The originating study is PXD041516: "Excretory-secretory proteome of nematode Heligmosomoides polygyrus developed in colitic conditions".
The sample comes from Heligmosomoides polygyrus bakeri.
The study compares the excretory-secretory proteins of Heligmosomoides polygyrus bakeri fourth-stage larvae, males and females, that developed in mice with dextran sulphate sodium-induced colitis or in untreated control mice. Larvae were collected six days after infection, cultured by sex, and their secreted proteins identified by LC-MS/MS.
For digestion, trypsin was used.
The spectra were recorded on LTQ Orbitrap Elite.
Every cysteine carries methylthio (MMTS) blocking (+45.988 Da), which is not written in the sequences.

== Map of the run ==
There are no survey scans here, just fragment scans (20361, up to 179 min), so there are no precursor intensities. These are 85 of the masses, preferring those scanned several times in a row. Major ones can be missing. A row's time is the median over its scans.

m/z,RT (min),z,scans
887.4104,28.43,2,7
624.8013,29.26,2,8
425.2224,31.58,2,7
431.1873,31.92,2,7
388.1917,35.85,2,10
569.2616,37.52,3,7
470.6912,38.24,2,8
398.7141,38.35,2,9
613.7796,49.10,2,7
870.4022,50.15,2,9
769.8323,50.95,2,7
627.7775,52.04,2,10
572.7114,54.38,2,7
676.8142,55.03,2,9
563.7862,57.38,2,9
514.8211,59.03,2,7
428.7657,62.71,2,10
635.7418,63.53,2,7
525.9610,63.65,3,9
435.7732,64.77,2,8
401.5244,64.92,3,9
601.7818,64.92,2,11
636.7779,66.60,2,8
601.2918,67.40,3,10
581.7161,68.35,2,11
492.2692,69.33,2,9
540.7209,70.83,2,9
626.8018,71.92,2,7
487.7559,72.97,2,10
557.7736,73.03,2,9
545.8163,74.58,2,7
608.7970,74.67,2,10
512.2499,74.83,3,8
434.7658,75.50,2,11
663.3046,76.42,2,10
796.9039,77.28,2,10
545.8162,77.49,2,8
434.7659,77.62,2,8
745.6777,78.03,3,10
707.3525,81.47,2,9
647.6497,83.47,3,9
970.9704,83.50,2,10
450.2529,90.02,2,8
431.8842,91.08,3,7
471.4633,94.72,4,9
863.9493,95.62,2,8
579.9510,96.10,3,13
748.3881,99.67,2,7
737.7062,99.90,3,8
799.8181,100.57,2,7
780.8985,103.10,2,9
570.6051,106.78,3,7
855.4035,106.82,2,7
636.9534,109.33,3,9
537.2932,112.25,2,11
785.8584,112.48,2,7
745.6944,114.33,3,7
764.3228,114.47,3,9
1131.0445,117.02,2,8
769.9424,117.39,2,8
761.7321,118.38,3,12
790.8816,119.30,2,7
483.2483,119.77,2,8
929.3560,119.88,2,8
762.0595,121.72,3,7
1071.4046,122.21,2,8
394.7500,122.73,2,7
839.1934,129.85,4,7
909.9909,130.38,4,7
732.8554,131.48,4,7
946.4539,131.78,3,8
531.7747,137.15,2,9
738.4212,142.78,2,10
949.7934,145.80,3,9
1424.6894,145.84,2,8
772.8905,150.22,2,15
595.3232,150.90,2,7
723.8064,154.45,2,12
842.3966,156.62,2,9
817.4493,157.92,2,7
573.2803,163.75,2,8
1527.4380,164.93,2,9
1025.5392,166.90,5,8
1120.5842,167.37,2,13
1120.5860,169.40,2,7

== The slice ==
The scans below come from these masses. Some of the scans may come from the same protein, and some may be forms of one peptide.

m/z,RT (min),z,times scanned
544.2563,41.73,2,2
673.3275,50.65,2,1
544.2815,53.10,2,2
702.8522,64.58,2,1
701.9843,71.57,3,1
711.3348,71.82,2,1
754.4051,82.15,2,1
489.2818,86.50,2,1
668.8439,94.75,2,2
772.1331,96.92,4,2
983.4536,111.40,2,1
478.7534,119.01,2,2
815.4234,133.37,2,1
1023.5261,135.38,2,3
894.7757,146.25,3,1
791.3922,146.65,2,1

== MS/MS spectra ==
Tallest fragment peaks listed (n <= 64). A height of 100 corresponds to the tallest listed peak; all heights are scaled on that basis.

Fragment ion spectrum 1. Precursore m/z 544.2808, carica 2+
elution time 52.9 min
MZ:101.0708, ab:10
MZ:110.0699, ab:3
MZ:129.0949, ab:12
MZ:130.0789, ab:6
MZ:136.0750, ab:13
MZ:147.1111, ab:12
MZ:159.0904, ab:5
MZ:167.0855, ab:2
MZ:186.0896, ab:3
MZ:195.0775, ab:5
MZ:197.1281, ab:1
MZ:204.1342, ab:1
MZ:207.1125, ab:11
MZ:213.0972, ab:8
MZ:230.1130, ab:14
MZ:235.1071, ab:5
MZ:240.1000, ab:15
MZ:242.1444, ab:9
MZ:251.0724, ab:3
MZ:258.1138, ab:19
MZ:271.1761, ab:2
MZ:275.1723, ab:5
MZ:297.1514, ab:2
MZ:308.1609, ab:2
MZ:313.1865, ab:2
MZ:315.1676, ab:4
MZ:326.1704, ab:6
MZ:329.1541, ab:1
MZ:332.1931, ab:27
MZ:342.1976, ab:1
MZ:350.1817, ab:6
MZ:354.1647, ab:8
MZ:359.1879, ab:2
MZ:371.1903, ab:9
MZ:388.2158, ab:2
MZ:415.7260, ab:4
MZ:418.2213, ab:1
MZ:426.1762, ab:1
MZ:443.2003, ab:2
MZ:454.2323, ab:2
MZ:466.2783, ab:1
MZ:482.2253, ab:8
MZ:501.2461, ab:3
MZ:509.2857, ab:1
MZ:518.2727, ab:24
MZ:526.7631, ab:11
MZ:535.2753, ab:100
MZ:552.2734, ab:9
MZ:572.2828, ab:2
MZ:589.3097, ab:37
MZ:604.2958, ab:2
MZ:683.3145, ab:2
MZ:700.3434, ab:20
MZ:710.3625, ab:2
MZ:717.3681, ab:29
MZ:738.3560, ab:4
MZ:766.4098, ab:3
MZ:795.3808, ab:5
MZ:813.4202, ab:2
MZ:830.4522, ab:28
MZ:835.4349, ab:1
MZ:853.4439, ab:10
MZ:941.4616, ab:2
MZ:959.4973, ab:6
Call: QEIQAWGQK - 99%
Annotated peaks:
mz,ion
147.11,y_1 +K
275.17,y_2 +Q
332.19,y_3 +G
518.27,y_4 +W
589.31,y_5 +A
717.37,y_6 +Q
359.19,y_6++
830.45,y_7 +I
415.73,y_7++
959.50,y_8 +E
371.19,b_3 +QEI
315.17,y_3-NH3
501.25,y_4-NH3
572.28,y_5-NH3
700.34,y_6-NH3
813.42,y_7-NH3
240.10,b_2-H2O
354.16,b_3-NH3
482.23,b_4-NH3
552.27,b_5-H2O
738.36,b_6-H2O
795.38,b_7-H2O
101.07,a_1
230.11,a_2
535.28,parent-H2O++
186.09,int. GQ
313.19,int. IQA
159.09,imm(W)

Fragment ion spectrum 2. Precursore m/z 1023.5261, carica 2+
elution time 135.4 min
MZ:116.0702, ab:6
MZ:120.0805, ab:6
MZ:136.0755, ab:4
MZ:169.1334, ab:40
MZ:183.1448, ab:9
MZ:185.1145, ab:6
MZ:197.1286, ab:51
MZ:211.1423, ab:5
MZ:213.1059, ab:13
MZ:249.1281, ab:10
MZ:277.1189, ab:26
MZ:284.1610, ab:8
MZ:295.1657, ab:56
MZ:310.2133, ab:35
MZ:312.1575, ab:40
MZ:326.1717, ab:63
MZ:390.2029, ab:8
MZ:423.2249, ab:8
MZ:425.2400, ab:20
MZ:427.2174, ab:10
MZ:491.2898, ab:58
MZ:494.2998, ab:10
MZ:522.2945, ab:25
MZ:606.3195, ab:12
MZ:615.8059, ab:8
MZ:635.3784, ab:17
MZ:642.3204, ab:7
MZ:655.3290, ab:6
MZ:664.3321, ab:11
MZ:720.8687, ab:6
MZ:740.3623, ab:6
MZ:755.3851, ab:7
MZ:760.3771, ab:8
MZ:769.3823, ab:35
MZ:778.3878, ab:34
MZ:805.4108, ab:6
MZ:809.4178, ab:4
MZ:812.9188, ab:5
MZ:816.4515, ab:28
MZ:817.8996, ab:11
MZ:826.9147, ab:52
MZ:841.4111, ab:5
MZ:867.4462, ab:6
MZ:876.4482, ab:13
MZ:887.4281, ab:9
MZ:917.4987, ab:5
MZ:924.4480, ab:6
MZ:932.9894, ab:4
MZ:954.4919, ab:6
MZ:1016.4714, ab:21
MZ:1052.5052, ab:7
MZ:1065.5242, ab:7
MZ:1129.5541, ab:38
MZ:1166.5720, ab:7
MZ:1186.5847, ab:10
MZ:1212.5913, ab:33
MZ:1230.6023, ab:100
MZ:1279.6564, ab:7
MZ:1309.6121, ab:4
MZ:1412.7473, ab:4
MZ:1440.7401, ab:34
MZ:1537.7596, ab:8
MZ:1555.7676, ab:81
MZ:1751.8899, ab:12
Call: FELTGTTHELTPIDPVLY - 99%
Annotated peaks:
mz,ion
295.17,y_2 +LY
491.29,y_4 +PV
606.32,y_5 +D
816.45,y_7 +PI
917.50,y_8 +T
277.12,b_2 +FE
390.20,b_3 +L
887.43,b_8
1016.47,b_9 +E
1129.55,b_10 +L
1230.60,b_11 +T
615.81,b_11++
664.33,b_12++ +P
1440.74,b_13 +I
720.87,b_13++
1555.77,b_14 +D
778.39,b_14++
826.91,b_15++ +P
1751.89,b_16 +V
876.45,b_16++
932.99,b_17++ +L
1212.59,b_11-H2O
655.33,b_12-H2O++
1537.76,b_14-H2O
769.38,b_14-H2O++
867.45,b_16-H2O++
1412.75,a_13
169.13,int. PV-CO
197.13,int. PV
310.21,int. PVL
312.16,int. DPV
326.17,int. PID
423.22,int. PIDP
425.24,int. IDPV
427.22,int. TPID
522.29,int. PIDPV
635.38,int. PIDPVL
120.08,imm(F)
136.08,imm(Y)

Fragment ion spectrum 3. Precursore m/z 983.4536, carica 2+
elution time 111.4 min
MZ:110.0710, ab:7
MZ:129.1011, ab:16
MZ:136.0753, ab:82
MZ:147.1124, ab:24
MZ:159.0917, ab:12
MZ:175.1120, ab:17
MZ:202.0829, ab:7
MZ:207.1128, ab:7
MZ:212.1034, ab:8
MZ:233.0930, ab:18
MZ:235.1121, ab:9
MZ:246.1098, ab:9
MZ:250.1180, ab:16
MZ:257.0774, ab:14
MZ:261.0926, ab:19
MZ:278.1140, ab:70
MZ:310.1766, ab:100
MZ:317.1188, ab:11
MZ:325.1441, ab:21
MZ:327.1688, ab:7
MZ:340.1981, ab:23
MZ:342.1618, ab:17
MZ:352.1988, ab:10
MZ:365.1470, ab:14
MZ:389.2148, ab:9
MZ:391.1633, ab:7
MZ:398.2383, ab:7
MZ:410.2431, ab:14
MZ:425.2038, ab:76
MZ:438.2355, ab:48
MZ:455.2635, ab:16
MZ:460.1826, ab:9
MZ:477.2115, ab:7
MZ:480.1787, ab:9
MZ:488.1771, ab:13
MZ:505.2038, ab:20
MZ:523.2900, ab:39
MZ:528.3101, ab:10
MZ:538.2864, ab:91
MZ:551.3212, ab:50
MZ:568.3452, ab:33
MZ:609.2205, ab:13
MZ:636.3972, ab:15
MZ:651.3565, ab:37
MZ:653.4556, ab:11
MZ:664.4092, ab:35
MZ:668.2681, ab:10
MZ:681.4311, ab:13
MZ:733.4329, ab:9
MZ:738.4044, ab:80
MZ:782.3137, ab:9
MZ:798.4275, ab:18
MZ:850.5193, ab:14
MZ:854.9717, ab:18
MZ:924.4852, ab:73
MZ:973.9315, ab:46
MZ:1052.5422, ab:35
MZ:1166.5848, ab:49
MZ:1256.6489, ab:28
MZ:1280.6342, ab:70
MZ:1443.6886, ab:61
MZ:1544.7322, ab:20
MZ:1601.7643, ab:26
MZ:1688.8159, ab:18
Call: YNSGTYNNQWTVLDYK - 99%
Annotated peaks:
mz,ion
147.11,y_1 +K
310.18,y_2 +Y
425.20,y_3 +D
538.29,y_4 +L
738.40,y_6 +TV
924.49,y_7 +W
1052.54,y_8 +Q
1166.58,y_9 +N
1280.63,y_10 +N
1443.69,y_11 +Y
1544.73,y_12 +T
1601.76,y_13 +G
278.11,b_2 +YN
365.15,b_3 +S
129.10,y_1-H2O
505.20,b_5-H2O
668.27,b_6-H2O
782.31,b_7-H2O
250.12,a_2
202.08,int. NS
246.11,int. SGT
136.08,imm(Y)
159.09,imm(W)

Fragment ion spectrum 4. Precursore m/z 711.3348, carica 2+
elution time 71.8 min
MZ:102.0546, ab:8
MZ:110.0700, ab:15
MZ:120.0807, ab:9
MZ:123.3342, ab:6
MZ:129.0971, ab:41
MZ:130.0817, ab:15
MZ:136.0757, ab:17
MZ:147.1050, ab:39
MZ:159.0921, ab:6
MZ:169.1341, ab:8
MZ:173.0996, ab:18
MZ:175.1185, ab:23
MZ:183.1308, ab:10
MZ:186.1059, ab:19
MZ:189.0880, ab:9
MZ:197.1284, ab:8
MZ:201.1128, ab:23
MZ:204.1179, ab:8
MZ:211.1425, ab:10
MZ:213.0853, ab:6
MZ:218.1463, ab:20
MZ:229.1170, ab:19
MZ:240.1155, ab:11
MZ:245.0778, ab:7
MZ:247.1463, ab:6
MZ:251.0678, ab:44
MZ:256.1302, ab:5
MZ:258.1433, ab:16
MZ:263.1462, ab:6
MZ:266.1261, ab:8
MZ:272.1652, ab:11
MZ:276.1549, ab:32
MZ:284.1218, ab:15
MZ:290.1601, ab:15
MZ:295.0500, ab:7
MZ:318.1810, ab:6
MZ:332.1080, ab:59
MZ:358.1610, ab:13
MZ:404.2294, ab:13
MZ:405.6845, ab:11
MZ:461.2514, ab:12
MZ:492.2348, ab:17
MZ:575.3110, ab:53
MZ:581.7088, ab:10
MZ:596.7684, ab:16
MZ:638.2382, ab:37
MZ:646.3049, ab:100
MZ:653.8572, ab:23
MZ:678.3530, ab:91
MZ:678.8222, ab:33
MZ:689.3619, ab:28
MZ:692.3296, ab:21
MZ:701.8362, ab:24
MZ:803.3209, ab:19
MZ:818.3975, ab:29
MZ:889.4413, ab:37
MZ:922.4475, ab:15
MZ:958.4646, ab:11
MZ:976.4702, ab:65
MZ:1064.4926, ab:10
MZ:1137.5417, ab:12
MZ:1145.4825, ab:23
Call: TDDLSAELDSAQR with an M+1 precursor - 99%
Annotated peaks:
mz,ion
175.12,y_1 +R
461.25,y_4 +SAQ
689.36,y_6 +LD
818.40,y_7 +E
889.44,y_8 +A
976.47,y_9 +S
332.11,b_3 +TDD
958.46,y_9-H2O
189.09,a_2
701.84,parent-H2O++
358.16,int. ELD
102.05,imm(E)

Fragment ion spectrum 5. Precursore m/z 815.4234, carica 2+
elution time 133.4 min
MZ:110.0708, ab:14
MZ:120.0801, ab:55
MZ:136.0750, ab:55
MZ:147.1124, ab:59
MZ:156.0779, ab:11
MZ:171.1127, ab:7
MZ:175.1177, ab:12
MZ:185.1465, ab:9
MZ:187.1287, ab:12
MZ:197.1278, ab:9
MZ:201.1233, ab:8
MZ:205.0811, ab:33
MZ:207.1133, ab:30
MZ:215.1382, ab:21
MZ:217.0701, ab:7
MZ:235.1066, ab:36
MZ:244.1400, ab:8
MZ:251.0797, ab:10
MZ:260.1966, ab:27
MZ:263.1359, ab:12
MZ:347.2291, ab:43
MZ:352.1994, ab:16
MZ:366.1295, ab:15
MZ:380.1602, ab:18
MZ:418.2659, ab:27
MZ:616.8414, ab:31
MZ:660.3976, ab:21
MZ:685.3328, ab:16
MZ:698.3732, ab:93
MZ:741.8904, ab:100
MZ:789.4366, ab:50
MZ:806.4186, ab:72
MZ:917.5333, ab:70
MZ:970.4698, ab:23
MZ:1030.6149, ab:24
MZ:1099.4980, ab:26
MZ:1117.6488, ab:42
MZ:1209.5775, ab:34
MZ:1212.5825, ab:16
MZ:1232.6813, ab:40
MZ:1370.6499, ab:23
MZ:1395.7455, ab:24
Call: none found

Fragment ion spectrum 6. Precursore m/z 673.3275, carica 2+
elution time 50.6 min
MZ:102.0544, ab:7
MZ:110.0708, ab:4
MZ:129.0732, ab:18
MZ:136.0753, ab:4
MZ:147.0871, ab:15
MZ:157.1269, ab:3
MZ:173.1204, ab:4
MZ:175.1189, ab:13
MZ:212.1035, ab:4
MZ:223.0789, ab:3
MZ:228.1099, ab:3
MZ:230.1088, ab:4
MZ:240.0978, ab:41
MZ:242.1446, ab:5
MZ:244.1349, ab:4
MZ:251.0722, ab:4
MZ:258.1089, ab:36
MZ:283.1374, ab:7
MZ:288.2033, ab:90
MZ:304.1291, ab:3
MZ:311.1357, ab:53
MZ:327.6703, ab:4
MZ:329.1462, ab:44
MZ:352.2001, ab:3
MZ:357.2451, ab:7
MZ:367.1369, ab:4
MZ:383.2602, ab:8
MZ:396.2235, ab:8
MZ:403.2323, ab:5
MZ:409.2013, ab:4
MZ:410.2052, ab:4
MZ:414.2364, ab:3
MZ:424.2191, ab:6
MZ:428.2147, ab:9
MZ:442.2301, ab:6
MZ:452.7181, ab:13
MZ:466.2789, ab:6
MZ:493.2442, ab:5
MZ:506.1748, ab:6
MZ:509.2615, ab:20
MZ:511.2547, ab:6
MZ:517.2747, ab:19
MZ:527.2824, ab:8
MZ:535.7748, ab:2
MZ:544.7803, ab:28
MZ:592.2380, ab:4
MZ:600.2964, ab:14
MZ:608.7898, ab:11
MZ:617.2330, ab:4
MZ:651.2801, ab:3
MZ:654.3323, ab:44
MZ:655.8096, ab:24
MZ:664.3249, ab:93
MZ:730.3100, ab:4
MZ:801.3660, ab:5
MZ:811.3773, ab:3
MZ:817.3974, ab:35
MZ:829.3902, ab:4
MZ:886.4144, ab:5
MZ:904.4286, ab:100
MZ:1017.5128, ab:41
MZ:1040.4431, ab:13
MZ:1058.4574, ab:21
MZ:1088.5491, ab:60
Call: EQALSYHNDLR - 99%
Annotated peaks:
mz,ion
175.12,y_1 +R
288.20,y_2 +L
403.23,y_3 +D
517.27,y_4 +N
654.33,y_5 +H
327.67,y_5++
817.40,y_6 +Y
409.20,y_6++
904.43,y_7 +S
452.72,y_7++
1017.51,y_8 +L
509.26,y_8++
1088.55,y_9 +A
544.78,y_9++
258.11,b_2 +EQ
329.15,b_3 +A
442.23,b_4 +L
829.39,b_7 +SYH
1058.46,b_9 +ND
886.41,y_7-H2O
535.77,y_9-H2O++
600.30,y_10-NH3++
240.10,b_2-H2O
311.14,b_3-H2O
424.22,b_4-H2O
511.25,b_5-H2O
811.38,b_7-H2O
1040.44,b_9-H2O
102.05,a_1
414.24,a_4
664.32,parent-H2O++
367.14,int. HND
110.07,imm(H)
136.08,imm(Y)

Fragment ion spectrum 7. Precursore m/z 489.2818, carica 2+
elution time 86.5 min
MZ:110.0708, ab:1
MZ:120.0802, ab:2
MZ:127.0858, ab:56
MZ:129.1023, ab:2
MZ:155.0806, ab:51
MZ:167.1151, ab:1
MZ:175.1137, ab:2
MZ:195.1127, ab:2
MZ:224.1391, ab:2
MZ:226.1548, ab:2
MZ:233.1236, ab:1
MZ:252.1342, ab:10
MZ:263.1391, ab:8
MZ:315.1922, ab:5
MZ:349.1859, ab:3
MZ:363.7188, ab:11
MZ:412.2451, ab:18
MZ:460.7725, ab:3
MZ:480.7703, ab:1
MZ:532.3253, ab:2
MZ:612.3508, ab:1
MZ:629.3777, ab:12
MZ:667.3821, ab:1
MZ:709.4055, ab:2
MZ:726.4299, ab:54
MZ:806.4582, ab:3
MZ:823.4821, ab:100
Call: GPPPPPFLR - 99%
Annotated peaks:
mz,ion
532.33,y_4
629.38,y_5 +P
315.19,y_5++
726.43,y_6 +P
363.72,y_6++
823.48,y_7 +P
412.25,y_7++
460.77,y_8++ +P
155.08,b_2 +GP
252.13,b_3 +P
349.19,b_4 +P
612.35,y_5-NH3
709.41,y_6-NH3
806.46,y_7-NH3
127.09,a_2
224.14,a_3
480.77,parent-NH3++
195.11,int. PP
120.08,imm(F)

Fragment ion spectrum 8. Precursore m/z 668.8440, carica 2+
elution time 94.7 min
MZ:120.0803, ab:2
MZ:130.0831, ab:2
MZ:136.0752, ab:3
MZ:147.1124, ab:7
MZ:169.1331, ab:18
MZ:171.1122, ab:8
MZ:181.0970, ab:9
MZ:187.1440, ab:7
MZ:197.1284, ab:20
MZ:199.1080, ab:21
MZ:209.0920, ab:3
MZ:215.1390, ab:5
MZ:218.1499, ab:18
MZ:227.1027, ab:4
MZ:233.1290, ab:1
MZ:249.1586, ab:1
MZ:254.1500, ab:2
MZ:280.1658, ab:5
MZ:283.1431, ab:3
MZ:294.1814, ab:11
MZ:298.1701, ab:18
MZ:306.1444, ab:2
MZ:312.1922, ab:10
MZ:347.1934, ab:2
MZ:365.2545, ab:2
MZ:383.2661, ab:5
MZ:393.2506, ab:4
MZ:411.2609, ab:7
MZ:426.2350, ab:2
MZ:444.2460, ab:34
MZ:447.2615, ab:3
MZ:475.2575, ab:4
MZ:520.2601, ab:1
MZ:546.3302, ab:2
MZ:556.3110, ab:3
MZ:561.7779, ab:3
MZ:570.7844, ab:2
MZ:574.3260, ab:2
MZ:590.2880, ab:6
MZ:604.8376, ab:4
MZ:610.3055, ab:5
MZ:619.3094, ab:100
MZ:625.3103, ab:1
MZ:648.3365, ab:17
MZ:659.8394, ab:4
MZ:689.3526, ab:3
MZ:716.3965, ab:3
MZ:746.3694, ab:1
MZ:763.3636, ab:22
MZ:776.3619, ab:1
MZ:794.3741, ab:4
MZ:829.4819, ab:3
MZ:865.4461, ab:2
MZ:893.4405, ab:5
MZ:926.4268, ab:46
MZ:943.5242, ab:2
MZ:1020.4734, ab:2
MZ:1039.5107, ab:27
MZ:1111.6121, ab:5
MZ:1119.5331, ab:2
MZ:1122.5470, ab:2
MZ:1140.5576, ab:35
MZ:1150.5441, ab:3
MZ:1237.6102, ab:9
Call: VPTLYDGFPEAK - 99%
Annotated peaks:
mz,ion
147.11,y_1 +K
218.15,y_2 +A
347.19,y_3 +E
444.25,y_4 +P
648.34,y_6 +GF
763.36,y_7 +D
926.43,y_8 +Y
1039.51,y_9 +L
520.26,y_9++
1140.56,y_10 +T
570.78,y_10++
1237.61,y_11 +P
619.31,y_11++
197.13,b_2 +VP
411.26,b_4 +TL
574.33,b_5 +Y
689.35,b_6 +D
746.37,b_7 +G
893.44,b_8 +F
1119.53,b_10 +PE
426.24,y_4-H2O
1122.55,y_10-H2O
561.78,y_10-H2O++
610.31,y_11-H2O++
280.17,b_3-H2O
393.25,b_4-H2O
556.31,b_5-H2O
169.13,a_2
383.27,a_4
546.33,a_5
865.45,a_8
659.84,parent-H2O++
171.11,int. PT-CO
181.10,int. PT-H2O
187.14,int. TL-CO
199.11,int. PT
209.09,int. PE-H2O
215.14,int. TL
227.10,int. PE
294.18,int. PTL-H2O
312.19,int. PTL
475.26,int. PTLY
120.08,imm(F)
136.08,imm(Y)

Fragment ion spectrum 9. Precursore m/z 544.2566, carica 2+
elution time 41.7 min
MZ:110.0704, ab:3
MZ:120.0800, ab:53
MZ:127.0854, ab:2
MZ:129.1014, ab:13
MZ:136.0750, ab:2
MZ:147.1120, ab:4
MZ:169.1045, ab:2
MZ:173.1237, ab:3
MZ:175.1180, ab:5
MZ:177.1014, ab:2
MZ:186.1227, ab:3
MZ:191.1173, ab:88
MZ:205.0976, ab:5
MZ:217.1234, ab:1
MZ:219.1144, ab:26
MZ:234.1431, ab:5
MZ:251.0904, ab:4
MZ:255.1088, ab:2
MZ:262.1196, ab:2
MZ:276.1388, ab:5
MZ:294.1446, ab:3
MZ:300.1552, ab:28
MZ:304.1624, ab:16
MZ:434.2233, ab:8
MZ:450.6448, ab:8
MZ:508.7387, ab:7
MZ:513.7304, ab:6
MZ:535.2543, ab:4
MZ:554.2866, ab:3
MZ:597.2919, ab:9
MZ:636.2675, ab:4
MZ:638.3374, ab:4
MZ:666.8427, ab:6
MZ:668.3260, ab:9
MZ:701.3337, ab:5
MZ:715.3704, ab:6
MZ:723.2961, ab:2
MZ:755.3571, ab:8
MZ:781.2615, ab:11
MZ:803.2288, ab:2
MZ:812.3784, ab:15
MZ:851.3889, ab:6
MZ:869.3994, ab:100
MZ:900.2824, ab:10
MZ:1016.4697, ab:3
Call: AFGGSAYEASK - 99%
Annotated peaks:
mz,ion
147.11,y_1 +K
234.14,y_2 +S
434.22,y_4 +EA
597.29,y_5 +Y
668.33,y_6 +A
755.36,y_7 +S
812.38,y_8 +G
869.40,y_9 +G
1016.47,y_10 +F
508.74,y_10++
219.11,b_2 +AF
276.14,b_3 +G
129.10,y_1-H2O
851.39,y_9-H2O
636.27,b_7-H2O
191.12,a_2
535.25,parent-H2O++
177.10,int. FG-CO
205.10,int. FG
262.12,int. FGG
120.08,imm(F)
136.08,imm(Y)

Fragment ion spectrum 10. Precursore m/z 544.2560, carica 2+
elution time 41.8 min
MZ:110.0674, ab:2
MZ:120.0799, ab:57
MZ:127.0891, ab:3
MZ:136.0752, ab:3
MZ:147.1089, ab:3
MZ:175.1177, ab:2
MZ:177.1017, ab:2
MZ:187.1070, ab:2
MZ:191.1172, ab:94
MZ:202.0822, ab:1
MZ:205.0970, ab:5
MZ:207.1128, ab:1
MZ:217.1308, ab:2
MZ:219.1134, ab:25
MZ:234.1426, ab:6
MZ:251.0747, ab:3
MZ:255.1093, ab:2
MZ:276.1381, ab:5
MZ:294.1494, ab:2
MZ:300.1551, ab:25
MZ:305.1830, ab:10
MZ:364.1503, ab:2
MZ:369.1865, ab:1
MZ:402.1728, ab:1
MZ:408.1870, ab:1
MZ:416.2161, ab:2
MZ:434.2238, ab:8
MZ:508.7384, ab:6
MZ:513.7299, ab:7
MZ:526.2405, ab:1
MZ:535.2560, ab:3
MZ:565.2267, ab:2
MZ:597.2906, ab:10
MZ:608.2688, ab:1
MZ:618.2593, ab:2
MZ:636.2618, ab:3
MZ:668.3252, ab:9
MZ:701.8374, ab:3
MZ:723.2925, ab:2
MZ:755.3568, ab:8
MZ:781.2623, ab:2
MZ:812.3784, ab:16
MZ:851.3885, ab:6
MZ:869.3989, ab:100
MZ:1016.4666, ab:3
Same precursor as scan 9 and at about the same time. The peaks in common include scan 9's y_4, y_5, y_6, y_7, y_8, y_9, y_10 and y_10++.
Call: AFGGSAYEASK - 99%
Annotated peaks:
mz,ion
234.14,y_2 +SK
305.18,y_3 +A
434.22,y_4 +E
597.29,y_5 +Y
668.33,y_6 +A
755.36,y_7 +S
812.38,y_8 +G
869.40,y_9 +G
1016.47,y_10 +F
508.74,y_10++
219.11,b_2 +AF
276.14,b_3 +G
416.22,y_4-H2O
851.39,y_9-H2O
402.17,b_5-H2O
191.12,a_2
535.26,parent-H2O++
177.10,int. FG-CO
202.08,int. GGS
205.10,int. FG
364.15,int. AYE
120.08,imm(F)
136.08,imm(Y)

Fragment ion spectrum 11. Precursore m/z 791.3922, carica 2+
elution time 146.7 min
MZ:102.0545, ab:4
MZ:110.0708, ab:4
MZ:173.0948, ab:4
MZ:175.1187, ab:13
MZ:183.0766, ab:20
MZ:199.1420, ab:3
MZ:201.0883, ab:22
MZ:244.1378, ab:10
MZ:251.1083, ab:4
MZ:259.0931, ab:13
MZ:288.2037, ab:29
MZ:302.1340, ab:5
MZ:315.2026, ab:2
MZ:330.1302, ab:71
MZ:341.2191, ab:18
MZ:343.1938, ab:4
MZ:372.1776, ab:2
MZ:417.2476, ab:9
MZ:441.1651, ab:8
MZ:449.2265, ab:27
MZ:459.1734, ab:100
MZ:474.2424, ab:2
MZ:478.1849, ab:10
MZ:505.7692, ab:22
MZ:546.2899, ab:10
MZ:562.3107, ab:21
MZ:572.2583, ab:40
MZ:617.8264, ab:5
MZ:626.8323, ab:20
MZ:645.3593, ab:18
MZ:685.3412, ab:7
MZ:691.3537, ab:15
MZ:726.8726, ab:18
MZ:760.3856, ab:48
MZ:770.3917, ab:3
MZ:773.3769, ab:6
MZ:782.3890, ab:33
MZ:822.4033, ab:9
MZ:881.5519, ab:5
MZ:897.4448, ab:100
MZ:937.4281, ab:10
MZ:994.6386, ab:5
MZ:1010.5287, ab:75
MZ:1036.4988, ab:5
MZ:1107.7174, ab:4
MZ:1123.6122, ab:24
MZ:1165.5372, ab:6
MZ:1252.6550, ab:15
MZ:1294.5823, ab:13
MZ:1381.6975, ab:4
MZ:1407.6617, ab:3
Call: none found

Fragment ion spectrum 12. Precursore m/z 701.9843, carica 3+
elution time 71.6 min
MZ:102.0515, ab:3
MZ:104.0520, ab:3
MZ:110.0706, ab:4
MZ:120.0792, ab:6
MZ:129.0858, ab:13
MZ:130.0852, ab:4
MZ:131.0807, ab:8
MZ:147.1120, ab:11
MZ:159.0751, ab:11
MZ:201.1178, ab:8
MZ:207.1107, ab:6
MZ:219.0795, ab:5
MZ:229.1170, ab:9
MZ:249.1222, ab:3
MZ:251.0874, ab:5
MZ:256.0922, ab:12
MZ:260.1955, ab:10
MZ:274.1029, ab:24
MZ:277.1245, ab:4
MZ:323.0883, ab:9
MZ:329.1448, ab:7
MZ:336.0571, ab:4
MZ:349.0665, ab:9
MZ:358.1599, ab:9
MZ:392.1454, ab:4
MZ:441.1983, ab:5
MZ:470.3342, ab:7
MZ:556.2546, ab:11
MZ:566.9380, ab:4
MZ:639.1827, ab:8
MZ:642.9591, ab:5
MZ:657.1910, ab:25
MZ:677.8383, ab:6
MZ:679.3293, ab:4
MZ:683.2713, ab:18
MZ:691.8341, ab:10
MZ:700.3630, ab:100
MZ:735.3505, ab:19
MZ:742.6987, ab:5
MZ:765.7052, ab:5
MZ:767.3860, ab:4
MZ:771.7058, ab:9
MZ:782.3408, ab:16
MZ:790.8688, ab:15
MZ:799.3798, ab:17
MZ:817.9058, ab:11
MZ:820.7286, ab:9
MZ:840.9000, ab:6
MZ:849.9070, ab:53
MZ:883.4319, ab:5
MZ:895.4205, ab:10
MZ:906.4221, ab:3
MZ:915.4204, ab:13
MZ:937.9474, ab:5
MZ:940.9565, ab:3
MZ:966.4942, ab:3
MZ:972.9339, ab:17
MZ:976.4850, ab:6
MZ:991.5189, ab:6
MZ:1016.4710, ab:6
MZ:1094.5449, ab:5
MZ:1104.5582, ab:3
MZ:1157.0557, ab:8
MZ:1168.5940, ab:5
Call: ASDMTQDM(ox)IQDHDEPILK with an M+1 precursor - 99%
Annotated peaks:
mz,ion
147.11,y_1 +K
260.20,y_2 +L
470.33,y_4 +PI
966.49,y_8
1094.54,y_9 +Q
677.84,y_11++ +M(ox)I
735.35,y_12++ +D
799.38,y_13++ +Q
849.91,y_14++ +T
915.42,y_15++ +M
972.93,y_16++ +D
1016.47,y_17++ +S
159.08,b_2 +AS
274.10,b_3 +D
130.09,y_1-NH3
790.87,y_13-NH3++
817.91,y_14-CH4SO++
840.90,y_14-H2O++
906.42,y_15-H2O++
256.09,b_3-H2O
131.08,a_2
104.05,imm(M)
110.07,imm(H)

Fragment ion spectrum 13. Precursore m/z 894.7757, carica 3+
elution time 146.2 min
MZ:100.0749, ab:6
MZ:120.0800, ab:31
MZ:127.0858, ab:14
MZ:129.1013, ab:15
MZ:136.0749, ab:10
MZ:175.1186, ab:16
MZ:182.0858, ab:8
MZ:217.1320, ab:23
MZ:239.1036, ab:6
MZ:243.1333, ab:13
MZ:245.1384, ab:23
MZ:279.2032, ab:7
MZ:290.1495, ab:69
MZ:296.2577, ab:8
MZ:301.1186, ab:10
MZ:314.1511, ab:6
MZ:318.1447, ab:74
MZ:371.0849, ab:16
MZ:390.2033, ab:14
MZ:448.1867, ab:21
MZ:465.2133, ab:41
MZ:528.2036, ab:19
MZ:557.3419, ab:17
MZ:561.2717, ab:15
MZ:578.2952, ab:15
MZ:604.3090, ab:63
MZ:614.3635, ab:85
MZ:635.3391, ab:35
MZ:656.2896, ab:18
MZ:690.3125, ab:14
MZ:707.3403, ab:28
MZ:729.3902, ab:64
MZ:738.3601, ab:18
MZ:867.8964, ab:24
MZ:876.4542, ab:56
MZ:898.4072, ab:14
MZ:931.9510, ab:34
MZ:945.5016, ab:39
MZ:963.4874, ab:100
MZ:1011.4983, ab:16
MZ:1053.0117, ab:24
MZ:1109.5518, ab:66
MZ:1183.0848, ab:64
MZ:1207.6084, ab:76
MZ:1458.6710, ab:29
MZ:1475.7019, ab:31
Call: (+26)-QYFLEIKPDAEDPFSFDGPSVVR - 35%
Annotated peaks:
mz,ion
175.12,y_1 +R
557.34,y_5
614.36,y_6 +G
729.39,y_7 +D
876.45,y_8 +F
963.49,y_9 +S
1207.61,y_11 +PF
604.31,y_11++
867.90,y_16++
931.95,y_17++ +K
1053.01,y_19++ +EI
1109.55,y_20++ +L
1183.08,y_21++ +F
318.14,b_2 +(+26)-QY
465.21,b_3 +F
578.30,b_4 +L
707.34,b_5 +E
1475.70,b_12
738.36,b_12++
301.12,b_2-NH3
448.19,b_3-NH3
561.27,b_4-NH3
690.31,b_5-NH3
1458.67,b_12-NH3
127.09,a_1
290.15,a_2
243.13,int. LE
390.20,int. FLE
120.08,imm(F)
136.07,imm(Y)

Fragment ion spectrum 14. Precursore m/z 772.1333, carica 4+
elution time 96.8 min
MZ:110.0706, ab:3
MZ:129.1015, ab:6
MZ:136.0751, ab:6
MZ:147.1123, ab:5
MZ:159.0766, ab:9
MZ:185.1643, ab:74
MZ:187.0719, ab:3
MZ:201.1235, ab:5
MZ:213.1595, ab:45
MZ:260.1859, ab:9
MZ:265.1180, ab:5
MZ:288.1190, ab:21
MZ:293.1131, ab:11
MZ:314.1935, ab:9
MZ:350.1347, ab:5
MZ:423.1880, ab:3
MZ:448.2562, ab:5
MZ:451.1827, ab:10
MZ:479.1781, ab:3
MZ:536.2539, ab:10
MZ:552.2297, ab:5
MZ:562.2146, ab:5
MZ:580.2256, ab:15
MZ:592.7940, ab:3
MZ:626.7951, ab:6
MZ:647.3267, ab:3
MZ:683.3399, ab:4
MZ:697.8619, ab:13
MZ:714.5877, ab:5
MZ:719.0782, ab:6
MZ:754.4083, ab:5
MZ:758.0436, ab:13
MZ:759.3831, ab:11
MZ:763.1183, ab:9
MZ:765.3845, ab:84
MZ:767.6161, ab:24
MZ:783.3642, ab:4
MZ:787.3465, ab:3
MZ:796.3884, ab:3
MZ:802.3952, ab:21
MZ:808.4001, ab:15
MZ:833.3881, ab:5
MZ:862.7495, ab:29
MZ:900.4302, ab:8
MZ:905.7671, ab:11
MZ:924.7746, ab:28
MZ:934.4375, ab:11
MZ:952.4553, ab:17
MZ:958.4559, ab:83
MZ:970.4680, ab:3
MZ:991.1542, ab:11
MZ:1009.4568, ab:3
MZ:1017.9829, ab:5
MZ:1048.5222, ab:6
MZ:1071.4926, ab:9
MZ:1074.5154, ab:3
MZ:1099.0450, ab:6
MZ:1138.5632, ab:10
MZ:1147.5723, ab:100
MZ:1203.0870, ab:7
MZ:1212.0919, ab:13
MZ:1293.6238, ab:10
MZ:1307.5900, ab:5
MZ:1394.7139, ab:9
Call: IVTGEYEPTDEESKLPIIHTADEEELK - 99%
Annotated peaks:
mz,ion
147.11,y_1 +K
647.33,y_5
833.39,y_7 +AD
934.44,y_8 +T
1071.49,y_9 +H
536.25,y_9++
592.79,y_10++ +I
1394.71,y_12 +PI
697.86,y_12++
754.41,y_13++ +L
1048.52,y_18++
1099.05,y_19++ +T
1147.57,y_20++ +P
765.38,y_20+++
1212.09,y_21++ +E
808.40,y_21+++
1293.62,y_22++ +Y
862.75,y_22+++
905.77,y_23+++ +E
924.77,y_24+++ +G
958.46,y_25+++ +T
213.16,b_2 +IV
129.10,y_1-H2O
1138.56,y_20-H2O++
1203.09,y_21-H2O++
185.16,a_2
159.08,int. TG
187.07,int. GE
201.12,int. VT
265.12,int. EY-CO
288.12,int. TGE
293.11,int. EY
350.13,int. GEY
451.18,int. TGEY
479.18,int. GEYE
110.07,imm(H)
136.08,imm(Y)

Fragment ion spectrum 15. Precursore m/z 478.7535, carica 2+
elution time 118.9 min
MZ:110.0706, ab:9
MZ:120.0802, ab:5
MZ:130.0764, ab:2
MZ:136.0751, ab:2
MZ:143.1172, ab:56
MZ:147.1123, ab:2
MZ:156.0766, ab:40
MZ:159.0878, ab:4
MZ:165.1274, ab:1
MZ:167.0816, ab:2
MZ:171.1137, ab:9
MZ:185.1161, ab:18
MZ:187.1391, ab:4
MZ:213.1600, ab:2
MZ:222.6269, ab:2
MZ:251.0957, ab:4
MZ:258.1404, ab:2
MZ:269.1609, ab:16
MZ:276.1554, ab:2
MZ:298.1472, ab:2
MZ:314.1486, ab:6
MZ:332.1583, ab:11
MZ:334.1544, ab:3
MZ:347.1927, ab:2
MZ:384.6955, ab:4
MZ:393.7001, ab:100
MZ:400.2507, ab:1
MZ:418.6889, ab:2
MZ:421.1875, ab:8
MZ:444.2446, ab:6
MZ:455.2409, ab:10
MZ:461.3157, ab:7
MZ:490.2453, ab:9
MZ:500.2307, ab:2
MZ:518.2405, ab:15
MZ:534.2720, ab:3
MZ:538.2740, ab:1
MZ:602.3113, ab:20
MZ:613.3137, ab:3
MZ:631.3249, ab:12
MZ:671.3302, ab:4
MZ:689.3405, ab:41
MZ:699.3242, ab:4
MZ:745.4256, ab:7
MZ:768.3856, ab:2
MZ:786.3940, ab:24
Call: GIPSFWLH - 99%
Annotated peaks:
mz,ion
156.08,y_1 +H
269.16,y_2 +L
455.24,y_3 +W
602.31,y_4 +F
689.34,y_5 +S
786.39,y_6 +P
393.70,y_6++
171.11,b_2 +GI
671.33,y_5-H2O
768.39,y_6-H2O
384.70,y_6-H2O++
143.12,a_2
314.15,int. PSF-H2O
332.16,int. PSF
334.15,int. FW
421.19,int. SFW
518.24,int. PSFW
534.27,int. SFWL
631.32,int. PSFWL
110.07,imm(H)
120.08,imm(F)

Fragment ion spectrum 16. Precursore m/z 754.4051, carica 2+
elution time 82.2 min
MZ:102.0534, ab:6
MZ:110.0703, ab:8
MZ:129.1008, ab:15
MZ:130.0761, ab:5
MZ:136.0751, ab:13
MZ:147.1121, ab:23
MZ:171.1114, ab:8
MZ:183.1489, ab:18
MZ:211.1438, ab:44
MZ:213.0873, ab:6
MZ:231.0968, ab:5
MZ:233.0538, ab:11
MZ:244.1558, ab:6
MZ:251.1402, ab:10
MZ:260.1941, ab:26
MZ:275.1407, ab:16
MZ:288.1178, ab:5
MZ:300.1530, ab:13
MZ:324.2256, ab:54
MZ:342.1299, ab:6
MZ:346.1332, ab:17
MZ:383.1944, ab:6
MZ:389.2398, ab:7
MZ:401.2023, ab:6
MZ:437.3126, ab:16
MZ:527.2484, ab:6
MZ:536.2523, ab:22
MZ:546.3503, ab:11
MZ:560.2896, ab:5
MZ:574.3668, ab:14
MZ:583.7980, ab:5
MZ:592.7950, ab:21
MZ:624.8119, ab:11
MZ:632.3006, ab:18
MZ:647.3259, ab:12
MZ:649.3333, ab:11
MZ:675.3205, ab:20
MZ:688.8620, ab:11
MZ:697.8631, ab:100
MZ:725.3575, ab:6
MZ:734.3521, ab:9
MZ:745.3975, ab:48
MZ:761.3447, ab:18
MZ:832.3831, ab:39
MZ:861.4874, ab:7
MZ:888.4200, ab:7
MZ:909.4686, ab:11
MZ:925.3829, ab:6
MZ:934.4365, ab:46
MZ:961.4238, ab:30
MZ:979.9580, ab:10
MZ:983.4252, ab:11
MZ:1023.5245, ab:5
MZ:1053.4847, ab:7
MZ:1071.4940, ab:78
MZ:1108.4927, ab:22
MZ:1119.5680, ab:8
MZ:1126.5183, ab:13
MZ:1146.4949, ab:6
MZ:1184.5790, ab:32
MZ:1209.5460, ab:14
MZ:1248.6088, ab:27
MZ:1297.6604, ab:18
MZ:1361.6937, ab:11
Compared with scan 14, the neutral mass is about 1577.71 Da lighter. Shared peaks include that scan's y_1, y_5, y_8, y_9, y_9++, y_10++ and y_12++.
Call: LPIIHTADEEELK - 99%
Annotated peaks:
mz,ion
147.11,y_1 +K
260.19,y_2 +L
389.24,y_3 +E
647.33,y_5 +EE
934.44,y_8 +TAD
1071.49,y_9 +H
536.25,y_9++
1184.58,y_10 +I
592.80,y_10++
1297.66,y_11 +I
649.33,y_11++
697.86,y_12++ +P
211.14,b_2 +LP
324.23,b_3 +I
437.31,b_4 +I
574.37,b_5 +H
861.49,b_8 +TAD
1119.57,b_10 +EE
560.29,b_10++
1248.61,b_11 +E
624.81,b_11++
1361.69,b_12 +L
129.10,y_1-H2O
1053.48,y_9-H2O
527.25,y_9-H2O++
688.86,y_12-H2O++
183.15,a_2
745.40,parent-H2O++
288.12,int. TAD
110.07,imm(H)

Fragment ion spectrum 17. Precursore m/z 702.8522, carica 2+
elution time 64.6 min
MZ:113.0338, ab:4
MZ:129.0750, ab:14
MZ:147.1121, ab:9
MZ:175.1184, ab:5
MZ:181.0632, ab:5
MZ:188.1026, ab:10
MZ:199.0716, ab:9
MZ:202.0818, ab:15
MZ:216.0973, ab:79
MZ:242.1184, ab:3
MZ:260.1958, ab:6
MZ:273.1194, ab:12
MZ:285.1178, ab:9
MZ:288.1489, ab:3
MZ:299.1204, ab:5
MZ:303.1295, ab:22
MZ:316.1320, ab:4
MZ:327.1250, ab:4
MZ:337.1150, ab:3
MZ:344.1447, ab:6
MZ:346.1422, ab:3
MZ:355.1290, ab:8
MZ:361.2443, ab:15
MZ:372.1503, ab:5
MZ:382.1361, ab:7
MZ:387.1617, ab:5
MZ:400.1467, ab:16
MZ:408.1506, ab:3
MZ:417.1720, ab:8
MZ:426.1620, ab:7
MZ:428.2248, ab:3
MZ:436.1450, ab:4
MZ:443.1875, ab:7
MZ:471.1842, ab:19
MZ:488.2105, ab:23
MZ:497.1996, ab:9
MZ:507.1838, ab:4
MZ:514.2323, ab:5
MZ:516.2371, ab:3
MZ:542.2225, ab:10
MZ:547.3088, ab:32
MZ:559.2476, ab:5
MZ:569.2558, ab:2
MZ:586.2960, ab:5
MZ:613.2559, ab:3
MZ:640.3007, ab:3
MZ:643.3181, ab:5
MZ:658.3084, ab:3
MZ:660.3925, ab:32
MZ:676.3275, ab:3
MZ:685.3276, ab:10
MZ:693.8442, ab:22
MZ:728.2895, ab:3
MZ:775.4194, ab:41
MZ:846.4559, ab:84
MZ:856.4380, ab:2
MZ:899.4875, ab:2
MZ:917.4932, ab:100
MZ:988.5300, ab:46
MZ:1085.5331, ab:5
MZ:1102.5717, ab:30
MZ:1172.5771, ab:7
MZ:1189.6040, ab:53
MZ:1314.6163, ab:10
Call: TNSNAAADIGETIK - 99%
Annotated peaks:
mz,ion
147.11,y_1 +K
260.20,y_2 +I
361.24,y_3 +T
547.31,y_5 +GE
660.39,y_6 +I
775.42,y_7 +D
846.46,y_8 +A
917.49,y_9 +A
988.53,y_10 +A
1102.57,y_11 +N
1189.60,y_12 +S
216.10,b_2 +TN
303.13,b_3 +S
417.17,b_4 +N
488.21,b_5 +A
559.25,b_6 +A
899.49,y_9-H2O
1172.58,y_12-NH3
586.30,y_12-H2O++
643.32,y_13-H2O++
199.07,b_2-NH3
285.12,b_3-H2O
400.15,b_4-NH3
471.18,b_5-NH3
542.22,b_6-NH3
613.26,b_7-NH3
728.29,b_8-NH3
188.10,a_2
693.84,parent-H2O++
202.08,int. NS
273.12,int. SNA
387.16,int. NSNA

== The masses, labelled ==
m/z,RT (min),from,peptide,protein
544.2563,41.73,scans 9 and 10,AFGGSAYEASK,Sushi domain-containing protein (A0A183G694)
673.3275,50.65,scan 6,EQALSYHNDLR,Venom allergen/ancylostoma secreted protein-like 14 (G4XWY2)
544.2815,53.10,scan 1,QEIQAWGQK,DUF148 domain-containing protein (A0A183G1Q6)
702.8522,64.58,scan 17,TNSNAAADIGETIK,Venom allergen/ancylostoma secreted protein-like 14 (G4XWY2)
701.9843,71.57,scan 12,ASDMTQDM(ox)IQDHDEPILK with an M+1 precursor,Nucleosome assembly protein 1-like 1 (A0A183FIH4)
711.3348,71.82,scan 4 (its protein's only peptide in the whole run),TDDLSAELDSAQR with an M+1 precursor,Myosin-3 (A0A3P7Z358) (rests on one peptide)
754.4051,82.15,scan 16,LPIIHTADEEELK,Nucleosome assembly protein 1-like 1 (A0A183FIH4)
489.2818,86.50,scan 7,GPPPPPFLR,DUF148 domain-containing protein (A0A183G1Q6)
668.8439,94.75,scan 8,VPTLYDGFPEAK,glutathione transferase (A0A183FRS0)
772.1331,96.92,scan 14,IVTGEYEPTDEESKLPIIHTADEEELK,Nucleosome assembly protein 1-like 1 (A0A183FIH4)
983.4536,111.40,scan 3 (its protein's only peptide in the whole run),YNSGTYNNQWTVLDYK,Phospholipase B-like (A0A3P8EH69) (rests on one peptide)
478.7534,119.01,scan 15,GIPSFWLH,Nucleosome assembly protein 1-like 1 (A0A183FIH4)
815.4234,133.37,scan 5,no label,-
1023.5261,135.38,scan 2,FELTGTTHELTPIDPVLY,Transthyretin-like family protein (A0A183FJF0)
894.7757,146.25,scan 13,(+26)-QYFLEIKPDAEDPFSFDGPSVVR (only a guess),"Nucleosome assembly protein 1-like 1 (A0A183FIH4), if the peptide is right"
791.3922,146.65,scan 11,no label,-

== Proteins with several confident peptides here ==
- Scans 1 and 7: 2 peptides of DUF148 domain-containing protein (HPBE_LOCUS15154, A0A183G1Q6). These scans cover residues 28-36 and 62-70 of its 146 residues.
- Scans 6 and 17: 2 peptides of Venom allergen/ancylostoma secreted protein-like 14 (G4XWY2). These scans cover residues 33-43 and 314-327 of its 440 residues.
- Scans 12, 14, 15 and 16: 4 peptides of Nucleosome assembly protein 1-like 1 (HPBE_LOCUS6698, A0A183FIH4). These scans cover residues 78-104, 118-125 and 129-146 of its 325 residues. Scan 13 may belong here too.